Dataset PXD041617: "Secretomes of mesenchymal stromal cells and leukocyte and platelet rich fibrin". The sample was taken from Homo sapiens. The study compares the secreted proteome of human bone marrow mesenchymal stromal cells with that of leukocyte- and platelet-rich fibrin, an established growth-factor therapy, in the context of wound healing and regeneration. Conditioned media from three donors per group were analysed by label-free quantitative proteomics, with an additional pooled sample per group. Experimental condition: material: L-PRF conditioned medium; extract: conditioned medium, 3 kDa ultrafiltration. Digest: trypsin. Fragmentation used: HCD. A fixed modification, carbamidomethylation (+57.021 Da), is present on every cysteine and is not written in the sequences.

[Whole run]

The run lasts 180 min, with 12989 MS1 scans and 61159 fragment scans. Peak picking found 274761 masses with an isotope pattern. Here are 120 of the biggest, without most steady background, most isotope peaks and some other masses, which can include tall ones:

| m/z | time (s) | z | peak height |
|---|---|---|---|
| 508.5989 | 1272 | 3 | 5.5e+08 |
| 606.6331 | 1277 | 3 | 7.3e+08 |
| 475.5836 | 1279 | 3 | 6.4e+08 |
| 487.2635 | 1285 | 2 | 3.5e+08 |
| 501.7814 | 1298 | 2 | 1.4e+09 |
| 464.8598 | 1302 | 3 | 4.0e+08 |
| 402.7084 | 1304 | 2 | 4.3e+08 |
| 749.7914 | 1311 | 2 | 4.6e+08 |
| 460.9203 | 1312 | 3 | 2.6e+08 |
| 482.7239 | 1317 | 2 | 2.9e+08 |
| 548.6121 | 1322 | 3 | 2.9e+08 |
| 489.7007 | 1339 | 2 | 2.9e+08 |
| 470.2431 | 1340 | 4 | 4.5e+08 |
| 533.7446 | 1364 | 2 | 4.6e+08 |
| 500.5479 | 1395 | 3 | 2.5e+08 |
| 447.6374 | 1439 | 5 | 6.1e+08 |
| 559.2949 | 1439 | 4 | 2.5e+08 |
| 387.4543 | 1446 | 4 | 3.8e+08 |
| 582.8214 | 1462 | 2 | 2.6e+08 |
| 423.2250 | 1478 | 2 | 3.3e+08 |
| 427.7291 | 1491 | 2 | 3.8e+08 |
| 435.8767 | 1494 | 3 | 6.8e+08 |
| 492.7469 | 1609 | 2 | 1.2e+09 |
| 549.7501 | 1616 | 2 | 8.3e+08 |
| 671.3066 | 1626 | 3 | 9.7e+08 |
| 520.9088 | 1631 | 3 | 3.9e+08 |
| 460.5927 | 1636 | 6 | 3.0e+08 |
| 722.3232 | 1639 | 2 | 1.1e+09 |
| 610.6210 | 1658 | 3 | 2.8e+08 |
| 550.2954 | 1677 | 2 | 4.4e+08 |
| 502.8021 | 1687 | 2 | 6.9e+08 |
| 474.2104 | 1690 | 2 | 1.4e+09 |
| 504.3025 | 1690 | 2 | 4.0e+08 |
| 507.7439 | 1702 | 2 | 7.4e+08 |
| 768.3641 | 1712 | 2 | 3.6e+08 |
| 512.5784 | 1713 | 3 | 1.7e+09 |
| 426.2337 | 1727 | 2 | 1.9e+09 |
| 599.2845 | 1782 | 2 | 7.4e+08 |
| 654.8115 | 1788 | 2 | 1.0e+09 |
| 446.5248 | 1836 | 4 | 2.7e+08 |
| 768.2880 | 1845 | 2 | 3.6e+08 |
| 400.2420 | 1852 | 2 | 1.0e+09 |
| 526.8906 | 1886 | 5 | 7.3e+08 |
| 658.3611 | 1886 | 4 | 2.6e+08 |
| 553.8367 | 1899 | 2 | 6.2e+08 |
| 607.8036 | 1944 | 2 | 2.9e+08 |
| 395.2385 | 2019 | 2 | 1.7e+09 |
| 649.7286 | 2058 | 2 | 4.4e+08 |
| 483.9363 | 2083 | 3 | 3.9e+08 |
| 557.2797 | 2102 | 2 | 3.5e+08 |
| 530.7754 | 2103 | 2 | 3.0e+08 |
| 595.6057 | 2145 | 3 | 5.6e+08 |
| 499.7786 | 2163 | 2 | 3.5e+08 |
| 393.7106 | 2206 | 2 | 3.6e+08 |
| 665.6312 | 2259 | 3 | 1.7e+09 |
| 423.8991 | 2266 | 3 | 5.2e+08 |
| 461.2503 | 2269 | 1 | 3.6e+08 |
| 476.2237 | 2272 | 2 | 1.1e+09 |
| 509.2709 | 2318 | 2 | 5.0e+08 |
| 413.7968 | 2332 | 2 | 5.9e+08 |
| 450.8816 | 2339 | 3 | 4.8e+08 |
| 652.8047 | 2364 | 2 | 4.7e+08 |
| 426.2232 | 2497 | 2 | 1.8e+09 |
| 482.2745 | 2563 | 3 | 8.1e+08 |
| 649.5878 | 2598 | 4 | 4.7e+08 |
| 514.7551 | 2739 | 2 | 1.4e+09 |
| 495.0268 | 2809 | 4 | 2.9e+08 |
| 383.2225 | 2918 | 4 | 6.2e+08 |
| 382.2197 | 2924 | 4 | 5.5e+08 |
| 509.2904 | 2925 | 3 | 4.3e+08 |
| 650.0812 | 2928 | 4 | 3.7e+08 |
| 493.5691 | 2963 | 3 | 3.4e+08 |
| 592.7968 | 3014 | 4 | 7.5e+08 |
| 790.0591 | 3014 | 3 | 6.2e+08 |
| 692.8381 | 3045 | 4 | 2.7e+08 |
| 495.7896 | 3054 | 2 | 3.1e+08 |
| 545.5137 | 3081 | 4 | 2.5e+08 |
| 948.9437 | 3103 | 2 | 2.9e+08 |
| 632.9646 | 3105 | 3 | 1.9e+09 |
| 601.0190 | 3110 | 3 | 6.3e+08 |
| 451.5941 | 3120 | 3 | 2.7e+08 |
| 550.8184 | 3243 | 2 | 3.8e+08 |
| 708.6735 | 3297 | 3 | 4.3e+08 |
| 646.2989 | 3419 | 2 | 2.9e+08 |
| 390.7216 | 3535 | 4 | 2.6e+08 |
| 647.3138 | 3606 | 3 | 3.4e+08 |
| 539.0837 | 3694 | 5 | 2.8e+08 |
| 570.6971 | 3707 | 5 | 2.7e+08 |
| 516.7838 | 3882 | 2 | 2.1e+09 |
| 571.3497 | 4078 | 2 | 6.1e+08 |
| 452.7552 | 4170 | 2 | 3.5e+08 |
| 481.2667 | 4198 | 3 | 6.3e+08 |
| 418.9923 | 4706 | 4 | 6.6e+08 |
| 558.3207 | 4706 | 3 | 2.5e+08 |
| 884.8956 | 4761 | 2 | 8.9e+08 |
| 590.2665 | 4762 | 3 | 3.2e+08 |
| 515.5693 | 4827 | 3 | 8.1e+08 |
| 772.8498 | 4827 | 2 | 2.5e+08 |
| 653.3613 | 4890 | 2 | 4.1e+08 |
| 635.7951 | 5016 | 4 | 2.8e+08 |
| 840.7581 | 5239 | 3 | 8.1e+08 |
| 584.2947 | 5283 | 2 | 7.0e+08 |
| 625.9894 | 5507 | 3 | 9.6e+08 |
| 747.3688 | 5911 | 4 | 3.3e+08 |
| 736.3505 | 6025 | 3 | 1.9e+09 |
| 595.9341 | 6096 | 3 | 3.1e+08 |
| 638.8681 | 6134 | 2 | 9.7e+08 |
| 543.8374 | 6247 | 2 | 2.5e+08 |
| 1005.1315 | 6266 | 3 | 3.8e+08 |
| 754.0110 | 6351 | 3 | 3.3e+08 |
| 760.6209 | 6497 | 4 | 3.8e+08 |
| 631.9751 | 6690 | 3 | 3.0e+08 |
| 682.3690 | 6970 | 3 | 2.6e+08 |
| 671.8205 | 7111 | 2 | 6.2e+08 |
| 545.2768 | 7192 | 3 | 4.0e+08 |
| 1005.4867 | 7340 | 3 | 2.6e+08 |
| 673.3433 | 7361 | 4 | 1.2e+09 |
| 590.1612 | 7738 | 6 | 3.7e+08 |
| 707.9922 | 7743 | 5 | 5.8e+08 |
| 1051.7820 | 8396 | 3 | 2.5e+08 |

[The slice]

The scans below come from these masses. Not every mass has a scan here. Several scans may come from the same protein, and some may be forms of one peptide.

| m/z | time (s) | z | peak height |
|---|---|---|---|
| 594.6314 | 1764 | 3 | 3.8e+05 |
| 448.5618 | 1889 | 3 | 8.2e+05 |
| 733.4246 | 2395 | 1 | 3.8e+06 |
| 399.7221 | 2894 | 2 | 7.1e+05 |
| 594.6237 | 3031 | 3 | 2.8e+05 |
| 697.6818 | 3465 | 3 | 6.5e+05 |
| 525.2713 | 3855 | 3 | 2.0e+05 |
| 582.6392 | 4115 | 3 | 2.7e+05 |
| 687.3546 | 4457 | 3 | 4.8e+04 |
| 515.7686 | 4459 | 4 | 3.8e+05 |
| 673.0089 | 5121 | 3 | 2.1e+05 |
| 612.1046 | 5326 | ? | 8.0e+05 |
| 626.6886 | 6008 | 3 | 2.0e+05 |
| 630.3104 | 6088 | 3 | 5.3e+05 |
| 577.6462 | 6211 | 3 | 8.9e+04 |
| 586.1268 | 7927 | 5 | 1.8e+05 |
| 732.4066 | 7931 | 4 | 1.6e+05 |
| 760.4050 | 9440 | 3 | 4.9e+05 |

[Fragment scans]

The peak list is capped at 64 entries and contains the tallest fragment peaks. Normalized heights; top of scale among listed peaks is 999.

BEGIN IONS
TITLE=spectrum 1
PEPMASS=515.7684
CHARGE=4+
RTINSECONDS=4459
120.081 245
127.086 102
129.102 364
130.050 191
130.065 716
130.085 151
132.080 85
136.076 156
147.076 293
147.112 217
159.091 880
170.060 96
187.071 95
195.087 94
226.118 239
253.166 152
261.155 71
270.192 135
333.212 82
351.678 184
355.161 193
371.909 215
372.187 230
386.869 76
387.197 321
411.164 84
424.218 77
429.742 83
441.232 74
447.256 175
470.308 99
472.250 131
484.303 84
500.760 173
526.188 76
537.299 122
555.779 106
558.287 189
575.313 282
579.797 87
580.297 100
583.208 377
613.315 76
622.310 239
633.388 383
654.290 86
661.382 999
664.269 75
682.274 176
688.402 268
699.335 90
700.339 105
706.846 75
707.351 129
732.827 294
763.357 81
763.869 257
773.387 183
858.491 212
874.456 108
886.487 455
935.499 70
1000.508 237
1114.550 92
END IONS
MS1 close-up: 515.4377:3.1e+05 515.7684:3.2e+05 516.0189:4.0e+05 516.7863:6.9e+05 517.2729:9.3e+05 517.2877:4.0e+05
Candidate sequences:
1) FRHFNALGGWGELQNSVK | very high
Labelled peaks: immonium W (159.091), y1-H2O (129.102), b6^2 (387.197), y5 (575.313), y6 (688.402), immonium F (120.081), b11^2 (622.310), b9 (1000.508), y1 (147.112), y5-NH3 (558.287), b5^2 (351.678), b6 (773.387), y4 (447.256), b9^2 (500.760), y1-NH3 (130.085), b8^2 (472.250), y8 (874.456), y3 (333.212), b11-H2O^2 (613.315), b3 (441.232)

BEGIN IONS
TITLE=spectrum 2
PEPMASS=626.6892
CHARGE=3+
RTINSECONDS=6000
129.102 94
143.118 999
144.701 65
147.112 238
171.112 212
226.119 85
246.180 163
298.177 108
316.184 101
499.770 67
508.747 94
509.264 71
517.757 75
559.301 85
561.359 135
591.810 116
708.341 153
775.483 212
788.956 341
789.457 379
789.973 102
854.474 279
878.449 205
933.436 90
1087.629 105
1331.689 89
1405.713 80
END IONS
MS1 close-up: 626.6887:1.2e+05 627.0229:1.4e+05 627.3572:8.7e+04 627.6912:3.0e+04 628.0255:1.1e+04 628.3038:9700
Candidate sequences:
1) GLMGYRLSPQTLTTIVK | very high
Labelled peaks: a2 (143.118), y14^2+i (789.457), y14^2 (788.956), y15^2 (854.474), y1 (147.112), b2 (171.112), y7 (775.483), b8 (878.449), y2 (246.180), y5 (561.359), internal LSP (298.177), y10 (1087.629), internal TLT (316.184), y1-H2O (129.102), internal PQ (226.119)

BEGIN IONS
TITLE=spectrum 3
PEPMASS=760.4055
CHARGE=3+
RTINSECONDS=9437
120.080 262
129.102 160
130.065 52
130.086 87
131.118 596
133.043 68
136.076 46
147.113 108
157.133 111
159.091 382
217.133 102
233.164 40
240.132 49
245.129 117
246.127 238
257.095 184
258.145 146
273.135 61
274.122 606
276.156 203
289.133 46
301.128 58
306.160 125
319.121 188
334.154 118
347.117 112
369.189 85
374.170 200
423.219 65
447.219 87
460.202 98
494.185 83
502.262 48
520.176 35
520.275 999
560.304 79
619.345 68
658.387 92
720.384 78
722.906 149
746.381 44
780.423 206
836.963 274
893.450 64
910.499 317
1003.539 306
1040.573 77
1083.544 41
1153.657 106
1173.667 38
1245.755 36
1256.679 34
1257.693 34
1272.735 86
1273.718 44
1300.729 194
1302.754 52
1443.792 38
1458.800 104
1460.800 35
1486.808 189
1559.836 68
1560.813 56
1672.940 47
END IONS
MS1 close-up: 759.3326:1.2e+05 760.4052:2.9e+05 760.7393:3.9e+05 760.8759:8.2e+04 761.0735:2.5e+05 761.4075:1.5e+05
Candidate sequences:
1) LCWFLDEAAARLLTVPFEK | very high
Labelled peaks: y4 (520.275), b2 (274.122), immonium W (159.091), y16^2 (910.499), y17^2 (1003.539), y15^2 (836.963), immonium F (120.080), a2 (246.127), y14^2 (780.423), y2 (276.156), internal PFE (374.170), internal CW-CO (319.121), y1-H2O (129.102), y13^2 (722.906), y2-H2O (258.145), internal WF-CO (306.160), internal WF (334.154), internal PF (245.129), internal CW (347.117), y1 (147.113), internal PF-CO (217.133), b3 (460.202), y12^2 (658.387), y1-NH3 (130.086), internal CWF (494.185), y6 (720.384), immonium C(cam) (133.043), y5 (619.345), y14 (1559.836), y3 (423.219), y4-H2O (502.262), y15 (1672.940), y18^2 (1083.544)

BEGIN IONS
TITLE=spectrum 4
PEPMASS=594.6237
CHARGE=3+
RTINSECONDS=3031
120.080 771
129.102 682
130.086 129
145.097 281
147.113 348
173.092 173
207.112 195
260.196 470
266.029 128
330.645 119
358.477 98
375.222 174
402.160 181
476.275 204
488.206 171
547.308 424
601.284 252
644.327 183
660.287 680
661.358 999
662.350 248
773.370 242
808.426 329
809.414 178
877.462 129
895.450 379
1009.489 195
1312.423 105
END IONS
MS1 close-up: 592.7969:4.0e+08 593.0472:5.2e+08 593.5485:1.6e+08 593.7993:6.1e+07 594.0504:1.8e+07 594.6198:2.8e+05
Candidate sequences:
1) TAKEDDLNSFNATDLK | very high
Labelled peaks: y6 (661.358), immonium F (120.080), y1-H2O (129.102), b6 (660.287), y2 (260.196), y5 (547.308), y8 (895.450), y1 (147.113), y7 (808.426), a2 (145.097), b7 (773.370), y4 (476.275), y9 (1009.489), y6-NH3 (644.327), internal NATD (402.160), y3 (375.222), b2 (173.092), y1-NH3 (130.086), b6^2 (330.645)

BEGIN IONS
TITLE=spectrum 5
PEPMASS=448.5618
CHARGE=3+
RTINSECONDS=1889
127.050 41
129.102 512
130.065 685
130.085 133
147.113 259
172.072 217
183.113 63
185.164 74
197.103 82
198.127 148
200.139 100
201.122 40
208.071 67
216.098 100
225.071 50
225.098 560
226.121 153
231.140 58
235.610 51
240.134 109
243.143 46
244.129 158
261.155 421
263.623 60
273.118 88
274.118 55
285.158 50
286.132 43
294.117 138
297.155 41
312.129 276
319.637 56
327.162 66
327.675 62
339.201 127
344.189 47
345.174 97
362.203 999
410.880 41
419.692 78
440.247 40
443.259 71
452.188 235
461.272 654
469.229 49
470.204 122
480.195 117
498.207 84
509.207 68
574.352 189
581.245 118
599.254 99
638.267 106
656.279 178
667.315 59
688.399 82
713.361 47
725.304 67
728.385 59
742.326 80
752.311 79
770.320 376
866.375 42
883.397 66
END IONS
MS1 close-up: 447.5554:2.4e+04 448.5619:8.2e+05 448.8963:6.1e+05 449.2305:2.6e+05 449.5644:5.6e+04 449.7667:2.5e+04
Candidate sequences:
1) SHSWTGNLVTNK | very high
Labelled peaks: y3 (362.203), y4 (461.272), b2 (225.098), y1-H2O (129.102), y2 (261.155), b7 (770.320), b3 (312.129), y1 (147.113), internal GN (172.072), y5 (574.352), b6 (656.279), y2-NH3 (244.129), b3-H2O (294.117), y1-NH3 (130.085), b5-H2O (581.245), b4-H2O (480.195), b6-H2O (638.267), internal TN (216.098), b5 (599.254), y3-NH3 (345.174), internal TGN (273.118), b4 (498.207), a2 (197.103), y6 (688.399), a7 (742.326), b7-H2O (752.311), y4-H2O (443.259), b8 (883.397), internal VT-H2O (183.113), y7-NH3 (728.385), y4^2 (231.140), b6-H2O^2 (319.637), internal SW (274.118), y3-H2O (344.189), y2-H2O (243.143), b8-NH3 (866.375), internal VT (201.122)

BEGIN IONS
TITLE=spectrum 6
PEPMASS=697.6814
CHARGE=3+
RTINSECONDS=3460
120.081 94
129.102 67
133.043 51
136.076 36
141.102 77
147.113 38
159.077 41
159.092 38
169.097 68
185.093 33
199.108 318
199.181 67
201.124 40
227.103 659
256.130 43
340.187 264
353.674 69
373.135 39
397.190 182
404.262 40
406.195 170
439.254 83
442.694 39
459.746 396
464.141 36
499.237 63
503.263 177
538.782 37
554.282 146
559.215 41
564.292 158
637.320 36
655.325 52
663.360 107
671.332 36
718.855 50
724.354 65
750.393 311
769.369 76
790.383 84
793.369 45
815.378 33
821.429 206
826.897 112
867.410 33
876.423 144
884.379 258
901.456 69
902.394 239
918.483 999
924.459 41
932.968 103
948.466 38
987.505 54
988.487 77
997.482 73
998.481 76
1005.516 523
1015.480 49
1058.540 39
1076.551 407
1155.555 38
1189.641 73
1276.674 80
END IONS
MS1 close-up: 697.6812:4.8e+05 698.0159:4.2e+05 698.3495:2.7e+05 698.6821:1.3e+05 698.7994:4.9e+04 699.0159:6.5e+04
Candidate sequences:
1) PEIVDTCSLASPASVCRTK | very high
Labelled peaks: y8 (918.483), b2 (227.103), y9 (1005.516), y10 (1076.551), y8^2 (459.746), a2 (199.108), y6 (750.393), b3 (340.187), b8-H2O (884.379), b8 (902.394), y7 (821.429), y9^2 (503.263), y4 (564.292), b5 (554.282), y16^2 (876.423), y15^2 (826.897), y5 (663.360), y17^2 (932.968), b4 (439.254), y12 (1276.674), y9-NH3 (988.487), internal PA-CO (141.102), y14^2 (769.369), y18^2 (997.482), y11 (1189.641), y8-NH3 (901.456), internal PA (169.097), y1-H2O (129.102), y9-H2O (987.505), b6 (655.325), immonium C(cam) (133.043), y13^2 (718.855), b9 (1015.480), internal ASP (256.130), internal AS (159.077), y17-NH3^2 (924.459), y3 (404.262), internal SL (201.124), y10-H2O (1058.540), y1 (147.113), y10^2 (538.782), b6-H2O (637.320), internal PASVCR (671.332), y16-H2O^2 (867.410), internal SP (185.093)

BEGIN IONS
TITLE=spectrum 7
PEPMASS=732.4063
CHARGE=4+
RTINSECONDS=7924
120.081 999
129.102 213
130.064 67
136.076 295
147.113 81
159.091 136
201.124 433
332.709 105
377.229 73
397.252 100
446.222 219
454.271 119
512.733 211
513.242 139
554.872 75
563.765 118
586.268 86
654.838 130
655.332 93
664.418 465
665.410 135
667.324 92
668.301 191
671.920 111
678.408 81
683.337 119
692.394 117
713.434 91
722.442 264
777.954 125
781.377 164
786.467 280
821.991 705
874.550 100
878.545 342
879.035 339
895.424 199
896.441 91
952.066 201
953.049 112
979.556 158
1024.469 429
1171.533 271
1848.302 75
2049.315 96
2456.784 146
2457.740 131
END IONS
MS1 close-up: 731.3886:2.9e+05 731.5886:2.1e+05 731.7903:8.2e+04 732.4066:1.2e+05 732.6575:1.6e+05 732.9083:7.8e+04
Candidate sequences:
1) DLSSHQLNEFLAQTLQRAPLPLGHIK | very high
Labelled peaks: immonium F (120.081), y15^2 (821.991), y6 (664.418), a2 (201.124), b9 (1024.469), y16^2 (878.545), y14^2 (786.467), b10 (1171.533), y13^2 (722.442), y1-H2O (129.102), b9^2 (512.733), y17^2 (952.066), b8 (895.424), b6 (668.301), b7 (781.377), y14-NH3^2 (777.954), y4 (454.271), y12^2 (671.920), y6^2 (332.709), y3 (397.252), y8 (874.550), y13-H2O^2 (713.434), b10^2 (586.268), y1 (147.113)

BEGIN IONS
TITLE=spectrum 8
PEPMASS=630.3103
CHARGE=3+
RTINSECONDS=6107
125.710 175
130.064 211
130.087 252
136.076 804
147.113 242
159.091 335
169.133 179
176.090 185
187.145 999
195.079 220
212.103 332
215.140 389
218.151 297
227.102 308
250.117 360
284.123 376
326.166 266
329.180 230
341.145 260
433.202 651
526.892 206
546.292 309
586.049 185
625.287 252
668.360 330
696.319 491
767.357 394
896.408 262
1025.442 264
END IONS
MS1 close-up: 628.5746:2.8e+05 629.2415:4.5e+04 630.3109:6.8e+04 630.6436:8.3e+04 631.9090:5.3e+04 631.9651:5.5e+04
Candidate sequences:
1) TINPELPVEEAAEDYAK | very high
Labelled peaks: a2 (187.145), immonium Y (136.076), y6 (696.319), y7 (767.357), b2 (215.140), internal NP (212.103), b6 (668.360), internal PE (227.102), y2 (218.151), y9 (1025.442), y8 (896.408), internal NPE (341.145), y5 (625.287), y1-NH3 (130.087), y1 (147.113), b3 (329.180)

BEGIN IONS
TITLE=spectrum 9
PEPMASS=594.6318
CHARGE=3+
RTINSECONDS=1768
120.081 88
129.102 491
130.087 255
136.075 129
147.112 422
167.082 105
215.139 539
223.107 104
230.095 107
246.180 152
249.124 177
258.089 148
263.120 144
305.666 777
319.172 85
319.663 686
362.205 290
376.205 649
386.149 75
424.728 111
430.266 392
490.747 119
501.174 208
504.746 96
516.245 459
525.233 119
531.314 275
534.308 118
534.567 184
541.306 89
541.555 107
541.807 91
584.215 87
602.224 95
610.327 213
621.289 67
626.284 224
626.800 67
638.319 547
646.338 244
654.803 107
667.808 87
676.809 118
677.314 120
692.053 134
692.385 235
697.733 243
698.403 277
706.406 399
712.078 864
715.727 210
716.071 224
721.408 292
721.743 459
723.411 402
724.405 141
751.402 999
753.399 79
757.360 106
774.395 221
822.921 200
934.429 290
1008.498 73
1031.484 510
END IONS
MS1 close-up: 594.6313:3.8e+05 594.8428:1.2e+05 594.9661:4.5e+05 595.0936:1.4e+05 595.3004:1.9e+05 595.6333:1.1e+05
Candidate sequences:
1) HCRAILPCQDTPSVK | very high
Labelled peaks: b6 (751.402), b5^2 (319.663), b6^2 (376.205), b5 (638.319), y9 (1031.484), y1-H2O (129.102), y9^2 (516.245), y1 (147.112), a6 (723.411), y4 (430.266), y8 (934.429), y5 (531.314), y1-NH3 (130.087), y6 (646.338), b10^2 (626.284), y7 (774.395), a5 (610.327), internal PCQD (501.174), y14^2 (822.921), y2 (246.180), internal PC (258.089), b4^2 (263.120), b11^2+i (677.314), b4 (525.233), b11^2 (676.809), b7^2 (424.728), internal PC-CO (230.095), b8^2 (504.746), internal PCQDT (602.224), b11-H2O^2 (667.808), internal PCQ (386.149), b8 (1008.498), b5-NH3 (621.289)

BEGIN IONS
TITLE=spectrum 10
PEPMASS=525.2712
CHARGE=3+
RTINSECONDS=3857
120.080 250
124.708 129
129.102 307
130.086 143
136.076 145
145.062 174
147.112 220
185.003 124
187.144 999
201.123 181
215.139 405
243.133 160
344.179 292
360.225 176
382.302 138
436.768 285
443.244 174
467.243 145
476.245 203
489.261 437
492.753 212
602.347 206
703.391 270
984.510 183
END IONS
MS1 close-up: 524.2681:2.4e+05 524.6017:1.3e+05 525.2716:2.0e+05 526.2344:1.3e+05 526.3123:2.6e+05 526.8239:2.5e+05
Candidate sequences:
1) TLEVEPSDTIENVK | very high
Labelled peaks: a2 (187.144), y4 (489.261), b2 (215.139), y1-H2O (129.102), b3 (344.179), y6 (703.391), y1 (147.112), y9-H2O^2 (492.753), y5 (602.347), y9-H2O (984.510), y3 (360.225), b4 (443.244), internal LE (243.133), y1-NH3 (130.086)

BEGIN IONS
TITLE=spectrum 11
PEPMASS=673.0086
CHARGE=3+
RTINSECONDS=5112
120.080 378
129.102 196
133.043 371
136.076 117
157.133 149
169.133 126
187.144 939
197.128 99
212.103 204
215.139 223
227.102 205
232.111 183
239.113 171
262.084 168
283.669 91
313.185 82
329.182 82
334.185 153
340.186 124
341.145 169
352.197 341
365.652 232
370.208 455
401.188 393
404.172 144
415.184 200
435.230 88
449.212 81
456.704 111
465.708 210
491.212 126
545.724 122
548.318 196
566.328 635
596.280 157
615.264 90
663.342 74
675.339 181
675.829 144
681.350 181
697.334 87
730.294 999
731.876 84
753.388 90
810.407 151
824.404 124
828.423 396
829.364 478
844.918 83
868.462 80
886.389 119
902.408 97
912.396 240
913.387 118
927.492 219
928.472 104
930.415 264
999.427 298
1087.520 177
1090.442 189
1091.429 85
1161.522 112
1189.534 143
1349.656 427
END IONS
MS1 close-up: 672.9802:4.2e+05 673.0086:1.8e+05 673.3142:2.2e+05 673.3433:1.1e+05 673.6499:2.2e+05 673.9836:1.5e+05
Relative to scan 8, the neutral mass is about 128.09 Da heavier. Shared peaks include that scan's b2 and b3. Shifted by that mass: scan 8's y5 to 753.388 (y6 here), y6 to 824.404 (y7 here).
Candidate sequences:
1) TINPELPVEEAAEDYAKK | moderate
Labelled peaks: a2 (187.144), y12 (1349.656), b2 (215.139), y1-H2O (129.102), y12^2 (675.339), y7 (824.404), immonium Y (136.076), b2-H2O (197.128), y6 (753.388), y13^2 (731.876), y15^2 (844.918), b3 (329.182)

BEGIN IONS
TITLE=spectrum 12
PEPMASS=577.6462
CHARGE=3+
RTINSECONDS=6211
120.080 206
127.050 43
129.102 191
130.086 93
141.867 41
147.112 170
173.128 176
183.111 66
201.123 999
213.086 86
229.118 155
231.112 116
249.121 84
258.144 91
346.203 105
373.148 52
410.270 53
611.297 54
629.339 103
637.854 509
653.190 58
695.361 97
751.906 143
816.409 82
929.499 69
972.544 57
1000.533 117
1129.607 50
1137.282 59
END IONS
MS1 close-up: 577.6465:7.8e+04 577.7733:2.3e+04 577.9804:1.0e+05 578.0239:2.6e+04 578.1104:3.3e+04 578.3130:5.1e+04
Candidate sequences:
1) DIIDPAFRASWIAQK | high
Labelled peaks: a2 (201.123), y11^2 (637.854), immonium F (120.080), y1-H2O (129.102), y1 (147.112), b2 (229.118), y13^2 (751.906), y3 (346.203), y11-NH3^2 (629.339), y12^2 (695.361), y1-NH3 (130.086), y2-NH3 (258.144), internal DP (213.086)

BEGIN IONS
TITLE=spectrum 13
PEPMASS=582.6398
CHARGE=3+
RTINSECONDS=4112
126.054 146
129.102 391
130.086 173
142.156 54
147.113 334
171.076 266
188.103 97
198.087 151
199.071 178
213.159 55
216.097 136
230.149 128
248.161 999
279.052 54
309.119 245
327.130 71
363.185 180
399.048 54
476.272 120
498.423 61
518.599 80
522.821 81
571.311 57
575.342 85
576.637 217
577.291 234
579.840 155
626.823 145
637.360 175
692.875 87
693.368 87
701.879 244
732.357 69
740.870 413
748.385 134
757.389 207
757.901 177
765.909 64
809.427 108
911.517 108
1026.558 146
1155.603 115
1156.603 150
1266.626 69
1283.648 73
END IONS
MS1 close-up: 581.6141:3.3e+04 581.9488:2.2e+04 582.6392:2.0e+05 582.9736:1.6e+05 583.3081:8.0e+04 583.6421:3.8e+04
Candidate sequences:
1) QSQEDNLRSLVLDTK | very high
Labelled peaks: y2 (248.161), b13-H2O^2 (740.870), y1-H2O (129.102), y1 (147.113), y12^2 (701.879), b10-H2O^2 (577.291), precursor-H2O^3 (576.637), y13-NH3^2 (757.389), y3 (363.185), b2-NH3 (199.071), y11^2 (637.360), y1-NH3 (130.086), y10^2 (579.840), b2-H2O (198.087), b11-H2O^2 (626.823), b2 (216.097), y2-H2O (230.149), y4 (476.272), y14^2 (809.427), a2 (188.103), y12-NH3^2 (693.368), y12-H2O^2 (692.875), y5 (575.342), y9^2 (522.821), b3-NH3 (327.130), y13^2 (765.909), internal LV (213.159)

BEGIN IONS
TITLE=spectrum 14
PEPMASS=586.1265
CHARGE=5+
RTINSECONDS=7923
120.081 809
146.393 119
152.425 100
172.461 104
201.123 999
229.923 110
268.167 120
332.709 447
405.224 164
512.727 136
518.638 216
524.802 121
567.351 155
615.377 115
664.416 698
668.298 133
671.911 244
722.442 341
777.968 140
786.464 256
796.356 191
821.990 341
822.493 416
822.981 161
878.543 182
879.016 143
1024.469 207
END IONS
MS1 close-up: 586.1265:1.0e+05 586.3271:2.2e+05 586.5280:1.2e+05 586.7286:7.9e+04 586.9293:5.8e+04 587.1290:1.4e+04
The same neutral mass as scan 7, at another charge and at about the same time. The peaks in common include that scan's b9, y6, y6^2, y12^2, y13^2, y14^2, y15^2 and y16^2.
Candidate sequences:
1) DLSSHQLNEFLAQTLQRAPLPLGHIK | high
Labelled peaks: a2 (201.123), immonium F (120.081), y6 (664.416), y6^2 (332.709), y15^2+i (822.493), y15^2 (821.990), y13^2 (722.442), y14^2 (786.464), y12^2 (671.911), b9 (1024.469), y16^2 (878.543), internal PLGH (405.224), y14-NH3^2 (777.968), b6 (668.298), internal PLG (268.167), y11^2 (615.377)

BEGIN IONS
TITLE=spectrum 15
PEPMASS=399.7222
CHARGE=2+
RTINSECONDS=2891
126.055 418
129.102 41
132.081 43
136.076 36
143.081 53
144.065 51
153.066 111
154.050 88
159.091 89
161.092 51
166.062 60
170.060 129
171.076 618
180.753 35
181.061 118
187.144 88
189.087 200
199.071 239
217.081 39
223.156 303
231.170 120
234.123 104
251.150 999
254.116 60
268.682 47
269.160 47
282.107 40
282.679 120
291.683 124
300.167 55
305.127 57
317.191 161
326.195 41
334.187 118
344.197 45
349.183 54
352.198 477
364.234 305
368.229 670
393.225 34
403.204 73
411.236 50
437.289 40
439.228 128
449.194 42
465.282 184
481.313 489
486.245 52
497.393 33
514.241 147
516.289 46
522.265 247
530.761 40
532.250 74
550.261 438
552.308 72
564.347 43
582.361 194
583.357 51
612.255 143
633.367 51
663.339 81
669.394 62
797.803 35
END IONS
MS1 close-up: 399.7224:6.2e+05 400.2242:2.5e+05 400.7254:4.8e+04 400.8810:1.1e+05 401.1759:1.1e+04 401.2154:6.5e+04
Candidate sequences:
1) ESTLHLV | very high
Labelled peaks: y3 (368.229), y4 (481.313), internal TLH (352.198), b5-H2O (550.261), internal LHL (364.234), b2-H2O (199.071), a2 (189.087), y5 (582.361), internal TLHL (465.282), internal STLH (439.228), y5^2 (291.683), y5-H2O^2 (282.679), y2 (231.170), internal TLH-H2O (334.187), b6-H2O (663.339), y6 (669.394), y5-H2O (564.347), y6-H2O^2 (326.195), b2 (217.081)

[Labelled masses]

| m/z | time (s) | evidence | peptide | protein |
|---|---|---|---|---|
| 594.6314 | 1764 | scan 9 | HCRAILPCQDTPSVK | LTA4H |
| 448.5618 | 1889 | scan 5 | SHSWTGNLVTNK | LTA4H |
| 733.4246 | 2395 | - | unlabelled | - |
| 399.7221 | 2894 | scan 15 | ESTLHLV | UBA52 (or a close relative) |
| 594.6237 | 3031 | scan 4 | TAKEDDLNSFNATDLK | LTA4H |
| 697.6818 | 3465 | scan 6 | PEIVDTCSLASPASVCRTK | LTA4H |
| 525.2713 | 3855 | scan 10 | TLEVEPSDTIENVK | UBA52 (or a close relative) |
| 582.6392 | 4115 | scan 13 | QSQEDNLRSLVLDTK | LTA4H |
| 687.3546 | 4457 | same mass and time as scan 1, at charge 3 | FRHFNALGGWGELQNSVK | LTA4H |
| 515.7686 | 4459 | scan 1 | FRHFNALGGWGELQNSVK | LTA4H |
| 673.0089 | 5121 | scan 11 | TINPELPVEEAAEDYAKK (uncertain) | PGLS, if the peptide is right |
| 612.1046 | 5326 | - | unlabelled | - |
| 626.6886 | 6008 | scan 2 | GLMGYRLSPQTLTTIVK | GCA |
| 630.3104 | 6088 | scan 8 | TINPELPVEEAAEDYAK | PGLS |
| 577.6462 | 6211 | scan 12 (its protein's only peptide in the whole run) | DIIDPAFRASWIAQK | CTBS (rests on one peptide) |
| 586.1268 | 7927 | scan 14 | DLSSHQLNEFLAQTLQRAPLPLGHIK | LTA4H |
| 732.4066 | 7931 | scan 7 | DLSSHQLNEFLAQTLQRAPLPLGHIK | LTA4H |
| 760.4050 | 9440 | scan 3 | LCWFLDEAAARLLTVPFEK | PGLS |

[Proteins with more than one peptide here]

- Scans 1, 4, 5, 6, 7, 9, 13 and 14: 7 peptides of Leukotriene A-4 hydrolase (LTA4H, P09960). These scans cover residues 2-20, 44-58, 140-154, 299-310, 338-355 and 478-519 of its 611 residues.
- Scans 3 and 8: 2 peptides of 6-phosphogluconolactonase (PGLS, O95336). These scans cover residues 112-128 and 236-254 of its 258 residues. Scan 11 may belong here too.
- Scans 10 and 15: 2 peptides of Ubiquitin-ribosomal protein eL40 fusion protein (UBA52, P62987). These scans cover residues 14-27 and 64-70 of its 128 residues. Each could also come from a close relative.